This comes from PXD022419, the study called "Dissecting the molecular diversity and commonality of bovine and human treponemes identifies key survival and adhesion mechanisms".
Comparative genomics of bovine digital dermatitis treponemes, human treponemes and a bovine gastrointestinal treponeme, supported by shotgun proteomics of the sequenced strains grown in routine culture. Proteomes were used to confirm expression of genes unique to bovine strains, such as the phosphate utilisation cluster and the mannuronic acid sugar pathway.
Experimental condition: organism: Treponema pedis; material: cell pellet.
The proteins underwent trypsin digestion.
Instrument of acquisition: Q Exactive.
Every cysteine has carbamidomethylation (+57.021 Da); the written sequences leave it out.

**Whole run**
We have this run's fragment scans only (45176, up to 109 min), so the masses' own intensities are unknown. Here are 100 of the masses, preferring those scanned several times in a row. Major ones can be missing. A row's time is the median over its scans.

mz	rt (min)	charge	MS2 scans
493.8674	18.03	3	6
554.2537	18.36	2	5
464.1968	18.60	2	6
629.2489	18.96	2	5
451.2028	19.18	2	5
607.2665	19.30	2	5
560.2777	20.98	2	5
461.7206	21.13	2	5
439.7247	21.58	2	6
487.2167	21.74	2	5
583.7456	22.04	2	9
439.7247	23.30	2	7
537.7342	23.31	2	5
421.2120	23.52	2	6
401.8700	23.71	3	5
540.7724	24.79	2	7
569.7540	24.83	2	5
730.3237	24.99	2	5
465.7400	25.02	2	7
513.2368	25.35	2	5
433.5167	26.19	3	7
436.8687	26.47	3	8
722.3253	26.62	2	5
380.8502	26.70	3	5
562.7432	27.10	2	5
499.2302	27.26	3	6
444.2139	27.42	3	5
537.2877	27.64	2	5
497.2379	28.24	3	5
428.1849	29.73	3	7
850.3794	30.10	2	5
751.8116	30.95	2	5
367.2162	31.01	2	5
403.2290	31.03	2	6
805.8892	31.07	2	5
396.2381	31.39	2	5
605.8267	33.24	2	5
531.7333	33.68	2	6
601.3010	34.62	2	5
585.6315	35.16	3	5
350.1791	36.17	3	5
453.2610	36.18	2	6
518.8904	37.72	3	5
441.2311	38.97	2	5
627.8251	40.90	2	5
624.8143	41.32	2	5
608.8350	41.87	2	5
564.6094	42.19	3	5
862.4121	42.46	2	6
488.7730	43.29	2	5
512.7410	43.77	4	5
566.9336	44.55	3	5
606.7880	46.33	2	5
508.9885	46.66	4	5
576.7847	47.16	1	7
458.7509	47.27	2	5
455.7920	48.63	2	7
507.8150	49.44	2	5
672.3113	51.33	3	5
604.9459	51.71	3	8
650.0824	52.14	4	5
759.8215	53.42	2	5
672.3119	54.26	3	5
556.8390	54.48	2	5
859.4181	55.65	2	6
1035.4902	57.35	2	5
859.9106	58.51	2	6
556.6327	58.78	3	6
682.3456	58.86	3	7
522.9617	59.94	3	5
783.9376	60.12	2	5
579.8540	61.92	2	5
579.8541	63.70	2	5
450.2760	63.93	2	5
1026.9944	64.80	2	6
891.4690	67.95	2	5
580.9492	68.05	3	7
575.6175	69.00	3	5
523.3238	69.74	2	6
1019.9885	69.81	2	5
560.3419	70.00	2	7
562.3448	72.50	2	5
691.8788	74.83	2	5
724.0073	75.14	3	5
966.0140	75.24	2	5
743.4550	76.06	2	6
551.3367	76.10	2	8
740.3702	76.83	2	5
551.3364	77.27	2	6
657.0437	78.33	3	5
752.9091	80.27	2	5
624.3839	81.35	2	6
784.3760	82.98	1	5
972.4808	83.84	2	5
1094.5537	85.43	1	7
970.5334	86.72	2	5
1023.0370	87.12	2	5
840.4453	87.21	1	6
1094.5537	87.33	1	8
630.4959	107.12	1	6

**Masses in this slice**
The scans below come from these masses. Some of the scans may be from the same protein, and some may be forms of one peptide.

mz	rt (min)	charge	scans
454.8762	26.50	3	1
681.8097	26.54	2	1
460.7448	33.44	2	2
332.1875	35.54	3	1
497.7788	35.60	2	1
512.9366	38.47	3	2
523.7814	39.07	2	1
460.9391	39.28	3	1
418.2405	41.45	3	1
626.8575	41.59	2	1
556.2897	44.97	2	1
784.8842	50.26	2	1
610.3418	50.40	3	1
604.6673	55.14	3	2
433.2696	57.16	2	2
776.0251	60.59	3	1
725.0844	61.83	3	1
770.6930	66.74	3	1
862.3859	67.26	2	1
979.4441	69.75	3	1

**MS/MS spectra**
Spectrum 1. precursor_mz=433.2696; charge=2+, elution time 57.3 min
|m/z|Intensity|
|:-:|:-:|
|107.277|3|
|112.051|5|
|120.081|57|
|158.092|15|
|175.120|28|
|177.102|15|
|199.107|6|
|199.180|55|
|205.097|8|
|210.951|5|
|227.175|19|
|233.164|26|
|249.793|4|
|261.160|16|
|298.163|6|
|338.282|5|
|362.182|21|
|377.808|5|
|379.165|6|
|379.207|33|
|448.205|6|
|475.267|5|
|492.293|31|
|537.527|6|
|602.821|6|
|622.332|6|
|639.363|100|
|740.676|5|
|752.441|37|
Candidate: ILFIGFR
Reliability: confident
Other candidates: n/a
Explained peaks:
175.120	y1 +R
379.207	y3 +GF
492.293	y4 +I
639.363	y5 +F
752.441	y6 +L
227.175	b2 +IL
158.092	y1-17
362.182	y3-17
475.267	y4-17
622.332	y5-17
199.180	a2
177.102	internal-GF-28
205.097	internal-GF
233.164	internal-LF-28
261.160	internal-LF
120.081	immonium F

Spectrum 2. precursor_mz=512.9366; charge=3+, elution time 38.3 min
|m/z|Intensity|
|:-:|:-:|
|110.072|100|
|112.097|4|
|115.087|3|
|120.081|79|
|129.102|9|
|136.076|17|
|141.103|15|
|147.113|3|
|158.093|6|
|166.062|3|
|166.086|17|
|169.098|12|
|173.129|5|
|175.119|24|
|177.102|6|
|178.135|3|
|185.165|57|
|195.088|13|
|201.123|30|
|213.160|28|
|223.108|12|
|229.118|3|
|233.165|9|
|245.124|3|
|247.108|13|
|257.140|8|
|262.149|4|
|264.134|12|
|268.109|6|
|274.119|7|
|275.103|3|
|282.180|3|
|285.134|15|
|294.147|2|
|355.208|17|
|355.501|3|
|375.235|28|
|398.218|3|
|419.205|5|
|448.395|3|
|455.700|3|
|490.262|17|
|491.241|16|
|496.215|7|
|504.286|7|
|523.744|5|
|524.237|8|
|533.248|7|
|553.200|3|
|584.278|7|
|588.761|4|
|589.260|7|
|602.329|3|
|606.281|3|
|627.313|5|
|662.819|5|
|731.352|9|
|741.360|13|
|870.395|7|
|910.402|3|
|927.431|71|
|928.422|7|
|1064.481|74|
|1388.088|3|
Candidate: LVLFHGENHDLSR
Reliability: confident
Other candidates: n/a
Explained peaks:
175.119	y1 +R
262.149	y2 +S
375.235	y3 +L
490.262	y4 +D
627.313	y5 +H
741.360	y6 +N
870.395	y7 +E
927.431	y8 +G
1064.481	y9 +H
606.281	y10^2 +F
662.819	y11^2 +L
213.160	b2 +LV
158.093	y1-17
245.124	y2-17
910.402	y8-17
455.700	y8-17^2
523.744	y9-18^2
524.237	y9-17^2
185.165	a2
173.129	internal-LS-28
195.088	internal-HG
201.123	internal-LS
229.118	internal-DL
257.140	internal-FH-28
285.134	internal-FH
398.218	internal-LFH
110.072	immonium H
120.081	immonium F

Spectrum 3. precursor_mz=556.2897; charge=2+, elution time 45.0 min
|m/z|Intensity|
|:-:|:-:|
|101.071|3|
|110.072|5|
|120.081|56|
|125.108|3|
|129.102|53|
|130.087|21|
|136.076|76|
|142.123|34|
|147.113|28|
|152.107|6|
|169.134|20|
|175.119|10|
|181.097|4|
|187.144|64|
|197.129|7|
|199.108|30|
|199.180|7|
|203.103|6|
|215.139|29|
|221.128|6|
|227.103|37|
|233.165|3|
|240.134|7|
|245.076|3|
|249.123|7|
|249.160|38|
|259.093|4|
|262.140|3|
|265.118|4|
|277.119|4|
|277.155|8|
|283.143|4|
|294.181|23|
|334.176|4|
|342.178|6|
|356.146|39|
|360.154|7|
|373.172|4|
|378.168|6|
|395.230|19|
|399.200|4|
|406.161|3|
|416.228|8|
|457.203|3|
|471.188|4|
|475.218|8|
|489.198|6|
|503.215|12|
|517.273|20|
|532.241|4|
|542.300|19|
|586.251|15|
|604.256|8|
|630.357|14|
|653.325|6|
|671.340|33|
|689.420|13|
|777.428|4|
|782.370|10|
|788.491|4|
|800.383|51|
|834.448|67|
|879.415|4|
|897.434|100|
Candidate: ITPEEFTFK
Reliability: confident
Other candidates: n/a
Explained peaks:
147.113	y1 +K
294.181	y2 +F
395.230	y3 +T
542.300	y4 +F
671.340	y5 +E
800.383	y6 +E
897.434	y7 +P
215.139	b2 +IT
129.102	y1-18
130.087	y1-17
277.155	y2-17
653.325	y5-18
782.370	y6-18
197.129	b2-18
187.144	a2
181.097	internal-TP-18
199.108	internal-TP
221.128	internal-FT-28
227.103	internal-PE
249.123	internal-FT
259.093	internal-EE
277.119	internal-EF
356.146	internal-PEE
360.154	internal-EFT-18
378.168	internal-EFT
406.161	internal-EEF
503.215	internal-PEEF
120.081	immonium F

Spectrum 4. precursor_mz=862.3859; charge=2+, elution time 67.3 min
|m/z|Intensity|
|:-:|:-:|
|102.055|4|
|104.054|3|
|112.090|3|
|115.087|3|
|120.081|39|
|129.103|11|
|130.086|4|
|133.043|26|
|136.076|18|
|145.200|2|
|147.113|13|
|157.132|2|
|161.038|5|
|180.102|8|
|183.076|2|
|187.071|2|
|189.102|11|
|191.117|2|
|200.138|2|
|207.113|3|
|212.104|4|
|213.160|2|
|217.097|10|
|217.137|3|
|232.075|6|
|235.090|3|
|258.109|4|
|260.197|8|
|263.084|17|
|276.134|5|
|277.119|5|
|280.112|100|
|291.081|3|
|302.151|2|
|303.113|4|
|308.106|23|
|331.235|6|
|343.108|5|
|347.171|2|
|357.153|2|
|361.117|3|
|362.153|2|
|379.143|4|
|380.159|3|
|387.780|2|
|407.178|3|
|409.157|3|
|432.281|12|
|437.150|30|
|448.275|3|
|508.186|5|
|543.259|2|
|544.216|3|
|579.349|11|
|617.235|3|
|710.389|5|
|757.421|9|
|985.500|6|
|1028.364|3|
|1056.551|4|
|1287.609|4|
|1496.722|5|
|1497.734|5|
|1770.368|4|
Candidate: CFEACAFQMFTALK
Reliability: confident
Other candidates: n/a
Explained peaks:
147.113	y1 +K
260.197	y2 +L
331.235	y3 +A
432.281	y4 +T
579.349	y5 +F
710.389	y6 +M
1056.551	y9 +AFQ
1287.609	y11 +AC
308.106	b2 +CF
437.150	b3 +E
508.186	b4 +A
129.103	y1-18
130.086	y1-17
133.043	a1
280.112	a2
409.157	a3
232.075	internal-AC
276.134	internal-FQ
277.119	internal-FE
303.113	internal-ACA
343.108	internal-EAC-18
347.171	internal-AFQ
361.117	internal-EAC
379.143	internal-CAF
102.055	immonium E
104.054	immonium M
120.081	immonium F

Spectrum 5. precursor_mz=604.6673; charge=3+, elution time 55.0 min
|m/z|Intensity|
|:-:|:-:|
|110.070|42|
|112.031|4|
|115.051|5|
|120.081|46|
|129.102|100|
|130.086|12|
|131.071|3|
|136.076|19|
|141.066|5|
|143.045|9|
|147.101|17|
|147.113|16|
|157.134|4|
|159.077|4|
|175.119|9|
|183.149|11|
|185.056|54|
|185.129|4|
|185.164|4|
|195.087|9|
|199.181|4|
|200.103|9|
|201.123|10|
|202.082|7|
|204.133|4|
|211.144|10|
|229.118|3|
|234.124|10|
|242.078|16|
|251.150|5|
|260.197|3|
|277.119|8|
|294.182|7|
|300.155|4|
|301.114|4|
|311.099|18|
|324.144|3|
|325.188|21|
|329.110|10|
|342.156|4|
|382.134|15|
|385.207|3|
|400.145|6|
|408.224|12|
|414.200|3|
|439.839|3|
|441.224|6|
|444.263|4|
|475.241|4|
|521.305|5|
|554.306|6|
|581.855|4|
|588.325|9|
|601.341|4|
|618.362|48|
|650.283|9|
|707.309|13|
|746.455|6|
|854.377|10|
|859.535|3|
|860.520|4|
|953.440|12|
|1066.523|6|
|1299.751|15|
Candidate: SN(-nh3)GSALHGFVLKPLNFK
Reliability: leaning
Other candidates: n/a
Explained peaks:
147.113	y1 +K
294.182	y2 +F
408.224	y3 +N
521.305	y4 +L
618.362	y5 +P
746.455	y6 +K
859.535	y7 +L
581.855	y10^2 +GFV
1299.751	y11 +H
185.056	b2 +SN(-nh3)
242.078	b3 +G
329.110	b4 +S
400.145	b5 +A
650.283	b7 +LH
707.309	b8 +G
854.377	b9 +F
953.440	b10 +V
1066.523	b11 +L
129.102	y1-18
130.086	y1-17
601.341	y5-17
311.099	b4-18
382.134	b5-18
301.114	a4
141.066	internal-SA-18
157.134	internal-AL-28
159.077	internal-SA
183.149	internal-PL-28
185.129	internal-AL
195.087	internal-HG
211.144	internal-PL
251.150	internal-LH
325.188	internal-PLN
342.156	internal-HGF
441.224	internal-HGFV
110.070	immonium H
120.081	immonium F

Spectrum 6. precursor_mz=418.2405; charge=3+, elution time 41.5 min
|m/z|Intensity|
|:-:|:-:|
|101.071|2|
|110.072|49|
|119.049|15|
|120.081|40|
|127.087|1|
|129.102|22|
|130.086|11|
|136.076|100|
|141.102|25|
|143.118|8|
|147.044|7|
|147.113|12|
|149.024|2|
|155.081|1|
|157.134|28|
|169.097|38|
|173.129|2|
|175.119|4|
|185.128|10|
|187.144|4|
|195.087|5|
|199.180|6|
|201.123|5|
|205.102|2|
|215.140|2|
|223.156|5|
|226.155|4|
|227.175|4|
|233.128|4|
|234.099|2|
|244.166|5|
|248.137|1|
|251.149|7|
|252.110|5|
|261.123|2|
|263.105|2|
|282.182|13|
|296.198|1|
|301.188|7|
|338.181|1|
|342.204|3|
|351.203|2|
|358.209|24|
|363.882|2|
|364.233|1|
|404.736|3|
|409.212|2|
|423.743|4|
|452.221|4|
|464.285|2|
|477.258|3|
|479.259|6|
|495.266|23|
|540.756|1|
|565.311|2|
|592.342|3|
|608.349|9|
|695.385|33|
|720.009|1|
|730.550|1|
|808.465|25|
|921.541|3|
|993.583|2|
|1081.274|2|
Candidate: YPAILSIHGGPK
Reliability: confident
Other candidates: n/a
Explained peaks:
147.113	y1 +K
244.166	y2 +P
301.188	y3 +G
358.209	y4 +G
495.266	y5 +H
248.137	y5^2
608.349	y6 +I
695.385	y7 +S
808.465	y8 +L
404.736	y8^2
921.541	y9 +I
363.882	y11^3 +PA
261.123	b2 +YP
129.102	y1-18
130.086	y1-17
226.155	y2-18
233.128	a2
127.087	internal-GP-28
141.102	internal-PA-28
155.081	internal-GP
157.134	internal-AI-28
169.097	internal-PA
173.129	internal-LS-28
185.128	internal-AI
195.087	internal-HG
199.180	internal-IL-28
201.123	internal-LS
223.156	internal-IH-28
227.175	internal-IL
251.149	internal-IH
252.110	internal-HGG
282.182	internal-PAI
338.181	internal-SIH
110.072	immonium H
136.076	immonium Y

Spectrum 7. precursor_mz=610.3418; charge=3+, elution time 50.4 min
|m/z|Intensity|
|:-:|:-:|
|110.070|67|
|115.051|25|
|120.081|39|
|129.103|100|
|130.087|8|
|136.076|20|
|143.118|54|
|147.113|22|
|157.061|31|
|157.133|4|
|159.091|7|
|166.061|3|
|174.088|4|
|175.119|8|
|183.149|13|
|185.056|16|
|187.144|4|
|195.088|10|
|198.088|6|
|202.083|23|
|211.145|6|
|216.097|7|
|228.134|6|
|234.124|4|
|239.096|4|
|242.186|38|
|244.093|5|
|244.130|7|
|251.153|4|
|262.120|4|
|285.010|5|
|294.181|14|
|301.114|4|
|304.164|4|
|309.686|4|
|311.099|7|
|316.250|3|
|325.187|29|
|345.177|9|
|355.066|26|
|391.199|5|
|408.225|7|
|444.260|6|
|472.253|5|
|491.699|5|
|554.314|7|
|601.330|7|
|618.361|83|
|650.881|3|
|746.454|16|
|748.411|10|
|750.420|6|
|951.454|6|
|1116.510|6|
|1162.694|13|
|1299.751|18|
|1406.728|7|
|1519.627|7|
Candidate: SNGSALHGFVLKPLNFK
Reliability: confident
Other candidates: n/a
Explained peaks:
147.113	y1 +K
294.181	y2 +F
408.225	y3 +N
618.361	y5 +PL
309.686	y5^2
746.454	y6 +K
1162.694	y10
1299.751	y11 +H
202.083	b2 +SN
129.103	y1-18
130.087	y1-17
391.199	y3-17
601.330	y5-17
185.056	b2-17
174.088	a2
198.088	internal-GSA-18
216.097	internal-GSA
304.164	internal-GFV
325.187	internal-PLN
472.253	internal-PLNF
110.070	immonium H
120.081	immonium F

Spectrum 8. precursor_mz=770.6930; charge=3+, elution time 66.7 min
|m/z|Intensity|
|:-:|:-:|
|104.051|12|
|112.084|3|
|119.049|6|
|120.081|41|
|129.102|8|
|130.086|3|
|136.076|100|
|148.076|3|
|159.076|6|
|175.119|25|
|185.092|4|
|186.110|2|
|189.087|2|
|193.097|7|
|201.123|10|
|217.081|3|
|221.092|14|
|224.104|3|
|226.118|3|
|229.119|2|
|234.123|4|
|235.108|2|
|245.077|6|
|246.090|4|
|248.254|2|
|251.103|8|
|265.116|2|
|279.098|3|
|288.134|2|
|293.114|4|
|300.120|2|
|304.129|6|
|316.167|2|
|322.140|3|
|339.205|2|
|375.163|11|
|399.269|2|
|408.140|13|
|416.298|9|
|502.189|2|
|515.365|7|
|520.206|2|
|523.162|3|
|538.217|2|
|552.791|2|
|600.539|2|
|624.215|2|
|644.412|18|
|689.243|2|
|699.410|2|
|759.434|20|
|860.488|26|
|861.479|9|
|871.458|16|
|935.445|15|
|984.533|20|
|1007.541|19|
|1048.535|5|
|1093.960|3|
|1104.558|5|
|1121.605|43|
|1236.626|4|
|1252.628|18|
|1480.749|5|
Candidate: YGTTDYEDLMNFTDEVLKR
Reliability: confident
Other candidates: n/a
Explained peaks:
175.119	y1 +R
416.298	y3 +LK
515.365	y4 +V
644.412	y5 +E
759.434	y6 +D
860.488	y7 +T
1007.541	y8 +F
1121.605	y9 +N
1252.628	y10 +M
1480.749	y12 +DL
221.092	b2 +YG
322.140	b3 +T
538.217	b5 +TD
399.269	y3-17
1104.558	y9-17
552.791	y9-17^2
935.445	y15-18^2
304.129	b3-18
520.206	b5-18
193.097	a2
159.076	internal-GT
189.087	internal-TD-28
201.123	internal-DL-28
217.081	internal-TD
229.119	internal-DL
245.077	internal-ED
246.090	internal-MN
251.103	internal-DY-28
279.098	internal-DY
293.114	internal-YE
408.140	internal-DYE
104.051	immonium M
120.081	immonium F
136.076	immonium Y

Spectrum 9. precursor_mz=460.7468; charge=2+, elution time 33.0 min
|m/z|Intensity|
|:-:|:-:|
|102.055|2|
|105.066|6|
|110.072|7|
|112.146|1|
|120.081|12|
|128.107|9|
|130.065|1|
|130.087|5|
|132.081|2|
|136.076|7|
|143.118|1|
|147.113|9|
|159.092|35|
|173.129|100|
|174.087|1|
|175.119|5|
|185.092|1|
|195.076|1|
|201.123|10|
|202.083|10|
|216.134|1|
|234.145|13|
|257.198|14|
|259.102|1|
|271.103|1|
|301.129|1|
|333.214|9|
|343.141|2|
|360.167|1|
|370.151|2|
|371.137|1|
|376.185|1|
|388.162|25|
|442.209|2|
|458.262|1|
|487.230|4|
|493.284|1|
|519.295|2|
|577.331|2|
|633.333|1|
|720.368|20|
Candidate: SISNWVSK
Reliability: confident
Other candidates: n/a
Explained peaks:
147.113	y1 +K
234.145	y2 +S
333.214	y3 +V
519.295	y4 +W
633.333	y5 +N
720.368	y6 +S
201.123	b2 +SI
130.087	y1-17
216.134	y2-18
173.129	a2
174.087	internal-SN-28
202.083	internal-SN
301.129	internal-NW
370.151	internal-SNW-18
388.162	internal-SNW
487.230	internal-SNWV
159.092	immonium W

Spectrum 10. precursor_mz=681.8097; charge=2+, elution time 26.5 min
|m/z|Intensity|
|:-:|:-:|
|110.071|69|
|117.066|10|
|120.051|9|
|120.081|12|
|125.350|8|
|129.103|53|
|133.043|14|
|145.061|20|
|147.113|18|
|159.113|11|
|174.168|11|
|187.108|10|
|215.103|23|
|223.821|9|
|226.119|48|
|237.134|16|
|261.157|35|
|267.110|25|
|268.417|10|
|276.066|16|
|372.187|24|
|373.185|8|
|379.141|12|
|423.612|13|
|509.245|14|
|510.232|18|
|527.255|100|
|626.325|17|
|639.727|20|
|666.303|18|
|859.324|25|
Candidate: GSVDCFAVHENK
Reliability: fairly confident
Other candidates: n/a
Explained peaks:
147.113	y1 +K
261.157	y2 +N
527.255	y4 +HE
626.325	y5 +V
145.061	b2 +GS
129.103	y1-18
372.187	y3-18
509.245	y4-18
510.232	y4-17
226.119	b3-18
117.066	a2
159.113	internal-SV-28
187.108	internal-SV
215.103	internal-VD
237.134	internal-VH
267.110	internal-HE
276.066	internal-DC
379.141	internal-CFA
110.071	immonium H
120.081	immonium F
133.043	immonium C(cam)

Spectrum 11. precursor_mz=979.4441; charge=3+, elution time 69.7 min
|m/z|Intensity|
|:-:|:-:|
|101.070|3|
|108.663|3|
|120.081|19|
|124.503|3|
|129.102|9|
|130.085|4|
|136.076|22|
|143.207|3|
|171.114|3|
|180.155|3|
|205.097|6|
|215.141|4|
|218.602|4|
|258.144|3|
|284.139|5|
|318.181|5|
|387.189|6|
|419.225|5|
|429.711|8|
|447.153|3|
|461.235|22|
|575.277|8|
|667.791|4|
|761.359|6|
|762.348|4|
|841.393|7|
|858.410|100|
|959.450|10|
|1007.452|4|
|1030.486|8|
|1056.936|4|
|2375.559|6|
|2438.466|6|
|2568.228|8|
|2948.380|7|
Candidate: FGITDIGYYFNSDQNGNATPWNGQEK
Reliability: fairly confident
Other candidates: n/a
Explained peaks:
461.235	y4
575.277	y5 +N
761.359	y6 +W
858.410	y7 +P
429.711	y7^2
959.450	y8 +T
205.097	b2 +FG
318.181	b3 +I
419.225	b4 +T
1030.486	b9
129.102	y1-18
130.085	y1-17
258.144	y2-18
387.189	y3-17
171.114	internal-GI
215.141	internal-IT
284.139	internal-PW
101.070	immonium Q
120.081	immonium F
136.076	immonium Y

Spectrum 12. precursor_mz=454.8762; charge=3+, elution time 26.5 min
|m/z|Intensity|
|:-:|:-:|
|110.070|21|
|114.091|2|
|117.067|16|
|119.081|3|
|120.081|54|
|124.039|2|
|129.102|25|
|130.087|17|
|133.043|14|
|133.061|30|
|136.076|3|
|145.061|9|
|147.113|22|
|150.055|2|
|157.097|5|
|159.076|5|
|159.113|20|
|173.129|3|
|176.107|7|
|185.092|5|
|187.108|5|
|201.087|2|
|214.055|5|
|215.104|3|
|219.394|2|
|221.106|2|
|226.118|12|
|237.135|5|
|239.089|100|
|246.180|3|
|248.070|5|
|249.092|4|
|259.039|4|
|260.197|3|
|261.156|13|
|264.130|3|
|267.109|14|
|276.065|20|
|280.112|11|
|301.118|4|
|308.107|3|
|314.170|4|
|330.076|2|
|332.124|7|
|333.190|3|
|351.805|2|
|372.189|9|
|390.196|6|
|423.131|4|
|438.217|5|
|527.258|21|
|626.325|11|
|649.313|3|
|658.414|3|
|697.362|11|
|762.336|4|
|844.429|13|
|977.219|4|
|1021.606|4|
Same neutral mass as scan 10, in a different charge state and at about the same time. Shared peaks include that scan's b2, y1, y2, y4 and y5.
Candidate: GSVDCFAVHENK
Reliability: confident
Other candidates: n/a
Explained peaks:
147.113	y1 +K
261.156	y2 +N
390.196	y3 +E
527.258	y4 +H
264.130	y4^2
626.325	y5 +V
697.362	y6 +A
844.429	y7 +F
145.061	b2 +GS
129.102	y1-18
130.087	y1-17
372.189	y3-18
226.118	b3-18
117.067	a2
423.131	internal-DCF
110.070	immonium H
120.081	immonium F
133.043	immonium C(cam)

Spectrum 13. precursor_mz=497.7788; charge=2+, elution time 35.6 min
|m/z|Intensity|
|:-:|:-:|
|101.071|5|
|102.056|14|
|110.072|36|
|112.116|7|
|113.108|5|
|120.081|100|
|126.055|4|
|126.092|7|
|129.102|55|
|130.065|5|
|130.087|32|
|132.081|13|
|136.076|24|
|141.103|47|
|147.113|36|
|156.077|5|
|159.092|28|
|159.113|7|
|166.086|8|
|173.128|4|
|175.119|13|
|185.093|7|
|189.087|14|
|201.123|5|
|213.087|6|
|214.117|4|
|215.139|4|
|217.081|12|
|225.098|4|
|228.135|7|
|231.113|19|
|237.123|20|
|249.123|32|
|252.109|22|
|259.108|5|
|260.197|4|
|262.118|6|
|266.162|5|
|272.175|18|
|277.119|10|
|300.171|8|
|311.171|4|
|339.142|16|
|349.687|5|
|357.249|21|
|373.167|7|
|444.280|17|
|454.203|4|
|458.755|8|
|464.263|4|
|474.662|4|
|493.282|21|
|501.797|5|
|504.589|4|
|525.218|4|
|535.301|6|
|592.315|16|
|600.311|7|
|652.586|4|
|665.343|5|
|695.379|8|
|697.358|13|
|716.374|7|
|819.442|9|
Candidate: LWNHSPLK
Reliability: confident
Other candidates: n/a
Explained peaks:
147.113	y1 +K
260.197	y2 +L
357.249	y3 +P
444.280	y4 +S
695.379	y6 +NH
300.171	b2 +LW
129.102	y1-18
130.087	y1-17
272.175	a2
339.142	internal-NHS
525.218	internal-WNHS
110.072	immonium H
159.092	immonium W

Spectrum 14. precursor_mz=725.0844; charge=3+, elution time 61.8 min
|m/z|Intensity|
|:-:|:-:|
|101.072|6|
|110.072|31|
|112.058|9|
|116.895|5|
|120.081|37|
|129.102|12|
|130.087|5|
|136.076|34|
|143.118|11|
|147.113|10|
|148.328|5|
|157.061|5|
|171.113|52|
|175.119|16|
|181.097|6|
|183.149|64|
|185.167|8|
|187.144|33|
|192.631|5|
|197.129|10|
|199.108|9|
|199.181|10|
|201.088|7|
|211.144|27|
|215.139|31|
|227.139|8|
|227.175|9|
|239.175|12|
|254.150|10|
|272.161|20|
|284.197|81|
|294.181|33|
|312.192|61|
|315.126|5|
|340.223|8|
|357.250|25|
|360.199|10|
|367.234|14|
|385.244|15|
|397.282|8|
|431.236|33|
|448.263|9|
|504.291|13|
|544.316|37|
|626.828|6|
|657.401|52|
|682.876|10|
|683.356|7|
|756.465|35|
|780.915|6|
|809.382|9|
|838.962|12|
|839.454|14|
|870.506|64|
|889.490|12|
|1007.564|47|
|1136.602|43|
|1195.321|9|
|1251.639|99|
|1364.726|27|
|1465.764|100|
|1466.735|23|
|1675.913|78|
Candidate: LGLLTPITIDEHNVLIAGQR
Reliability: confident
Other candidates: n/a
Explained peaks:
175.119	y1 +R
360.199	y3 +GQ
431.236	y4 +A
544.316	y5 +I
657.401	y6 +L
756.465	y7 +V
870.506	y8 +N
1007.564	y9 +H
504.291	y9^2
1136.602	y10 +E
1251.639	y11 +D
1364.726	y12 +I
682.876	y12^2
1465.764	y13 +T
1675.913	y15 +PI
171.113	b2 +LG
284.197	b3 +L
397.282	b4 +L
780.915	y14-18^2
143.118	a2
181.097	internal-TP-18
183.149	internal-PI-28
187.144	internal-LT-28
197.129	internal-LT-18
199.108	internal-TP
199.181	internal-LL-28
211.144	internal-PI
215.139	internal-LT
227.175	internal-LL
294.181	internal-LTP-18
312.192	internal-LTP
385.244	internal-GLLT
101.072	immonium Q
110.072	immonium H

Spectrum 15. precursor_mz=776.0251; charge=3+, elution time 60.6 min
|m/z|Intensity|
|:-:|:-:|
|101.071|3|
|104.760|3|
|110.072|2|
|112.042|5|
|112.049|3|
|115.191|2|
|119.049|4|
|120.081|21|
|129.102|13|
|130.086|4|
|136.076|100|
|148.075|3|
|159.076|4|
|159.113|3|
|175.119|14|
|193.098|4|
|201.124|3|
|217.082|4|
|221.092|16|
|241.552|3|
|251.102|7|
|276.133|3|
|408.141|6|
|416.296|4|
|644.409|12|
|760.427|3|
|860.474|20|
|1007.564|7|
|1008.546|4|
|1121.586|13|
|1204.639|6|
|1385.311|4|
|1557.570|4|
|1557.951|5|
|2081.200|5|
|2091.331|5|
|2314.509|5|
Against scan 8, this peptide measures about 16.00 Da heavier. Shared peaks include scan 8's b2, y1, y3, y5, y7, y8 and y9.
Candidate: YGTTDYEDLM(ox)NFTDEVLKR
Reliability: fairly confident
Other candidates: n/a
Explained peaks:
175.119	y1 +R
416.296	y3 +LK
644.409	y5 +EV
860.474	y7 +TD
1007.564	y8 +F
1121.586	y9 +N
221.092	b2 +YG
193.098	a2
159.076	internal-GT
217.082	internal-TD
408.141	internal-DYE
120.081	immonium F
136.076	immonium Y

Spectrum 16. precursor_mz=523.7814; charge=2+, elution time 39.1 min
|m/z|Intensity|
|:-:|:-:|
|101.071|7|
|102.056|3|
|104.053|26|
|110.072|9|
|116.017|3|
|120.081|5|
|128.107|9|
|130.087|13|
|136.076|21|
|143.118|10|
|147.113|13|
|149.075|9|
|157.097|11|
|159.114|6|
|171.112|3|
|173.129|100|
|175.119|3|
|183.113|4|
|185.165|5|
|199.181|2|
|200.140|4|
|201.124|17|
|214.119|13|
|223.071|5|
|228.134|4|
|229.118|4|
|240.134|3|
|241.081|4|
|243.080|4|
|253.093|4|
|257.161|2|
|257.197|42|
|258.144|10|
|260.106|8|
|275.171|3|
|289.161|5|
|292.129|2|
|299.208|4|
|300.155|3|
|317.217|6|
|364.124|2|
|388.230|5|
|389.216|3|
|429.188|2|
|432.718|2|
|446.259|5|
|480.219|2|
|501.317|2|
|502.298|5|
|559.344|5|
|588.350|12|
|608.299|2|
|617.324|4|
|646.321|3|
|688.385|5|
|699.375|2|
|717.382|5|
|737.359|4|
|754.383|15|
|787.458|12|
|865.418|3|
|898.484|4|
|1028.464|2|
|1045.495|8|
Candidate: MQVEIEGIK
Reliability: confident
Other candidates: n/a
Explained peaks:
147.113	y1 +K
317.217	y3 +GI
446.259	y4 +E
559.344	y5 +I
688.385	y6 +E
787.458	y7 +V
260.106	b2 +MQ
130.087	y1-17
299.208	y3-18
898.484	y8-17
243.080	b2-17
101.071	immonium Q
102.056	immonium E
104.053	immonium M
Likely interfering peptide: SIGVGLYQHDLNQK, 3+, precursor 524.61. Ions: b2 201.124, b3 258.144, y2 275.171, y3 389.216, y4 502.298, y5 617.324, y6 754.383

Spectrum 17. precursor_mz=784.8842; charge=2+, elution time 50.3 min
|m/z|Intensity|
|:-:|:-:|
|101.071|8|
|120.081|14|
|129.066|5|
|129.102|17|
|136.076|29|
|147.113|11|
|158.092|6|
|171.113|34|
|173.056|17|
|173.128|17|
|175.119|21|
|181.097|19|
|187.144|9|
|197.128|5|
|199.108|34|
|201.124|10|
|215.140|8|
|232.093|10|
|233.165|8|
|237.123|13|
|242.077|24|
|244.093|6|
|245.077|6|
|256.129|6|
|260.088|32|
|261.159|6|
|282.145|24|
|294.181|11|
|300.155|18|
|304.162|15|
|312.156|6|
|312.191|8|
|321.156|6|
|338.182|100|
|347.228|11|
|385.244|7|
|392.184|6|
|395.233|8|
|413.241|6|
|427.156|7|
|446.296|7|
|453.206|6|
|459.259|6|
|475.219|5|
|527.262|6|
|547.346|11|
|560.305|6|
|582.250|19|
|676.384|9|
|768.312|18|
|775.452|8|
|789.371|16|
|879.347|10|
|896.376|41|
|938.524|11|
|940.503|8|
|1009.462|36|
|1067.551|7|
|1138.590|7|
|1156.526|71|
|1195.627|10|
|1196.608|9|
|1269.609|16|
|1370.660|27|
Candidate: TPTLFIQADEDYR
Reliability: confident
Other candidates: n/a
Explained peaks:
175.119	y1 +R
338.182	y2 +Y
453.206	y3 +D
582.250	y4 +E
768.312	y6 +AD
896.376	y7 +Q
1009.462	y8 +I
1156.526	y9 +F
1269.609	y10 +L
1370.660	y11 +T
199.108	b2 +TP
300.155	b3 +T
413.241	b4 +L
560.305	b5 +F
158.092	y1-17
321.156	y2-17
879.347	y7-17
181.097	b2-18
282.145	b3-18
395.233	b4-18
171.113	a2
385.244	a4
187.144	internal-TL-28
197.128	internal-TL-18
215.140	internal-TL
233.165	internal-LF-28
245.077	internal-DE
261.159	internal-LF
294.181	internal-PTL-18
312.191	internal-PTL
459.259	internal-PTLF
101.071	immonium Q
120.081	immonium F
136.076	immonium Y

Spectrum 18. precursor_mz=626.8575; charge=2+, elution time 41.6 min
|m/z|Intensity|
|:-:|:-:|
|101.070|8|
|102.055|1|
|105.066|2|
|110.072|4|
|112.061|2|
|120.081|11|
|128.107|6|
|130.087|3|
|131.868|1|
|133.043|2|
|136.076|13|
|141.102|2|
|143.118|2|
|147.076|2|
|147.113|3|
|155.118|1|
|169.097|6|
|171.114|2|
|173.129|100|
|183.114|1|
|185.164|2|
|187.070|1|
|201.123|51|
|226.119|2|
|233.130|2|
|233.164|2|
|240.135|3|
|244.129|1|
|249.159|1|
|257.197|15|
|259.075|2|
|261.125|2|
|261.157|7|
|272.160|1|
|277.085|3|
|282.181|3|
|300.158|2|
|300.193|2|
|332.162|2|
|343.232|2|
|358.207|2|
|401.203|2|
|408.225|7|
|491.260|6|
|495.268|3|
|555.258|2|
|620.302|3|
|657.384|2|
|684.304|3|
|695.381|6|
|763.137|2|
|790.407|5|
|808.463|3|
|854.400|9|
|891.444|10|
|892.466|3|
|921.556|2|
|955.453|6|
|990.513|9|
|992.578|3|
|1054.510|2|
The same neutral mass as scan 6, in a different charge state and at about the same time. Shared peaks include that scan's b2, y1, y4, y5, y7, y8 and y9.
Candidate: YPAILSIHGGPK
Reliability: fairly confident
Other candidates: n/a
Explained peaks:
147.113	y1 +K
358.207	y4 +GGP
495.268	y5 +H
695.381	y7 +SI
808.463	y8 +L
921.556	y9 +I
992.578	y10 +A
261.125	b2 +YP
332.162	b3 +A
130.087	y1-17
233.130	a2
110.072	immonium H
136.076	immonium Y
Likely interfering peptide: TVVTGIEM(ox)FNK, 2+, precursor 627.83. Ions: b2 201.123, y2 261.157, b3 300.193, y3 408.225, y4 555.258, y5 684.304, y7 854.400, y8 955.453

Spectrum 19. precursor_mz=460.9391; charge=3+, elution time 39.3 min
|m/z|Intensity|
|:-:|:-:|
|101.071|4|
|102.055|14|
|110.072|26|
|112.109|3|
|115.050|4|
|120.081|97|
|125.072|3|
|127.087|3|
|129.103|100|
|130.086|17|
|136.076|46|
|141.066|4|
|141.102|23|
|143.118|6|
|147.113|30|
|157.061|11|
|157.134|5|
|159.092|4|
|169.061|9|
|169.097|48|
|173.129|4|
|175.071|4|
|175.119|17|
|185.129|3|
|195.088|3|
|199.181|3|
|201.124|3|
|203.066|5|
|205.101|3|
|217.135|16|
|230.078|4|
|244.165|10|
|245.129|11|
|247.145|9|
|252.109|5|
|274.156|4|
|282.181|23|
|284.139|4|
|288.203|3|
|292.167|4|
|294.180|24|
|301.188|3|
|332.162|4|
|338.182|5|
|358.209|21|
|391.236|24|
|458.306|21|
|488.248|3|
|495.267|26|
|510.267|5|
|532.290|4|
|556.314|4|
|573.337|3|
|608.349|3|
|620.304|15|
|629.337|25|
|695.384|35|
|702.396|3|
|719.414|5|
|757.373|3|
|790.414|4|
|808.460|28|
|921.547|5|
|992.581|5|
Relative to scan 18, this peptide measures about 128.10 Da heavier. Recurring here: scan 18's y1, y4, y5, y7, y8, y9 and y10.
Candidate: KYPAILSIHGGPK
Reliability: confident
Other candidates: n/a
Explained peaks:
147.113	y1 +K
244.165	y2 +P
301.188	y3 +G
358.209	y4 +G
495.267	y5 +H
608.349	y6 +I
695.384	y7 +S
808.460	y8 +L
921.547	y9 +I
992.581	y10 +A
292.167	b2 +KY
573.337	b5 +PAI
129.103	y1-18
130.086	y1-17
274.156	b2-18
556.314	b5-17
252.109	internal-HGG
282.181	internal-PAI
332.162	internal-YPA
338.182	internal-SIH
110.072	immonium H
136.076	immonium Y

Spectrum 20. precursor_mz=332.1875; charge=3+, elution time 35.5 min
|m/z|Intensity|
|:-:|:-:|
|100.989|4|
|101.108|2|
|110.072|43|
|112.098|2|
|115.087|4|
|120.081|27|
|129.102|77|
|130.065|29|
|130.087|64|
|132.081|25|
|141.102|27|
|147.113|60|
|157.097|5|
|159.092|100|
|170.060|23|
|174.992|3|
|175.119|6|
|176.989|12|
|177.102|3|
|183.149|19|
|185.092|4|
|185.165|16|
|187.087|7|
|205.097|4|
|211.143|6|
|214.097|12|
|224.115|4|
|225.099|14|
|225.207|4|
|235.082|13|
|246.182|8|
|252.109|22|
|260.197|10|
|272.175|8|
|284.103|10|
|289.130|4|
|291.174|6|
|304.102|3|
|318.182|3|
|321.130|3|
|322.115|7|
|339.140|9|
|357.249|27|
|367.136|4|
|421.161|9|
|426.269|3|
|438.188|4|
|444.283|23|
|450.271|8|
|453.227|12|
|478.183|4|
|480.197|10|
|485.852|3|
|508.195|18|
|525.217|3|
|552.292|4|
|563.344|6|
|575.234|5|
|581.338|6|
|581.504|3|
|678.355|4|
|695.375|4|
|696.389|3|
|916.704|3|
The same neutral mass as scan 13, in a different charge state and at about the same time. Shared peaks include that scan's y1, y2, y3 and y4.
Candidate: LWNHSPLK
Reliability: confident
Other candidates: n/a
Explained peaks:
147.113	y1 +K
260.197	y2 +L
357.249	y3 +P
444.283	y4 +S
581.338	y5 +H
291.174	y5^2
129.102	y1-18
130.087	y1-17
426.269	y4-18
678.355	y6-17
272.175	a2
157.097	internal-SP-28
183.149	internal-PL-28
185.092	internal-SP
211.143	internal-PL
224.115	internal-NH-28
225.099	internal-HS
252.109	internal-NH
321.130	internal-NHS-18
339.140	internal-NHS
438.188	internal-WNH
525.217	internal-WNHS
101.108	immonium K
110.072	immonium H
159.092	immonium W

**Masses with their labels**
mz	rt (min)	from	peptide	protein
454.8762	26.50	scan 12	GSVDCFAVHENK	Peptidase S9 prolyl oligopeptidase (S6A342)
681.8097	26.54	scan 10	GSVDCFAVHENK	Peptidase S9 prolyl oligopeptidase (S6A342)
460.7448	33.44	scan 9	SISNWVSK	Peptidase S9 prolyl oligopeptidase (S6A342)
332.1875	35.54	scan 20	LWNHSPLK	Peptidase S9 prolyl oligopeptidase (S6A342)
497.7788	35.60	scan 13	LWNHSPLK	Peptidase S9 prolyl oligopeptidase (S6A342)
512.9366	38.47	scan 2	LVLFHGENHDLSR	Peptidase S9 prolyl oligopeptidase (S6A342)
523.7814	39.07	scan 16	MQVEIEGIK	ParB-like nuclease (S5ZYL7)
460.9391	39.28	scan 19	KYPAILSIHGGPK	Peptidase S9 prolyl oligopeptidase (S6A342)
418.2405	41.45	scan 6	YPAILSIHGGPK	Peptidase S9 prolyl oligopeptidase (S6A342)
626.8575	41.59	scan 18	YPAILSIHGGPK	Peptidase S9 prolyl oligopeptidase (S6A342)
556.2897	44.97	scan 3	ITPEEFTFK	Peptidase S9 prolyl oligopeptidase (S6A342)
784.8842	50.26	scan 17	TPTLFIQADEDYR	Peptidase S9 prolyl oligopeptidase (S6A342)
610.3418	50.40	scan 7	SNGSALHGFVLKPLNFK	Peptidase S9 prolyl oligopeptidase (S6A342)
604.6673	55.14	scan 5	SN(-nh3)GSALHGFVLKPLNFK (uncertain)	Peptidase S9 prolyl oligopeptidase (S6A342), if the peptide is right
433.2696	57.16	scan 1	ILFIGFR	Peptidase S9 prolyl oligopeptidase (S6A342)
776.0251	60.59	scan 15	YGTTDYEDLM(ox)NFTDEVLKR	Peptidase S9 prolyl oligopeptidase (S6A342)
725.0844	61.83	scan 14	LGLLTPITIDEHNVLIAGQR	ParB-like nuclease (S5ZYL7)
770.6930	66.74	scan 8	YGTTDYEDLMNFTDEVLKR	Peptidase S9 prolyl oligopeptidase (S6A342)
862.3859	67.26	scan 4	CFEACAFQMFTALK	Peptidase S9 prolyl oligopeptidase (S6A342)
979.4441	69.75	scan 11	FGITDIGYYFNSDQNGNATPWNGQEK	Peptidase S9 prolyl oligopeptidase (S6A342)

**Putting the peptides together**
- Scans 1, 2, 3, 4, 6, 7, 8, 9, 10, 11, 12, 13, 15, 17, 18, 19 and 20: 13 peptides of Peptidase S9 prolyl oligopeptidase (TPE_0725, S6A342, Treponema pedis). These scans cover residues 347-365, 396-421, 425-437, 480-498, 537-578, 585-611 and 619-631 of its 656 residues. Scan 5 may belong here too.
- Scans 14 and 16: 2 peptides of ParB-like nuclease (TPE_0667, S5ZYL7, Treponema pedis). These scans cover residues 1-9 and 31-50 of its 130 residues.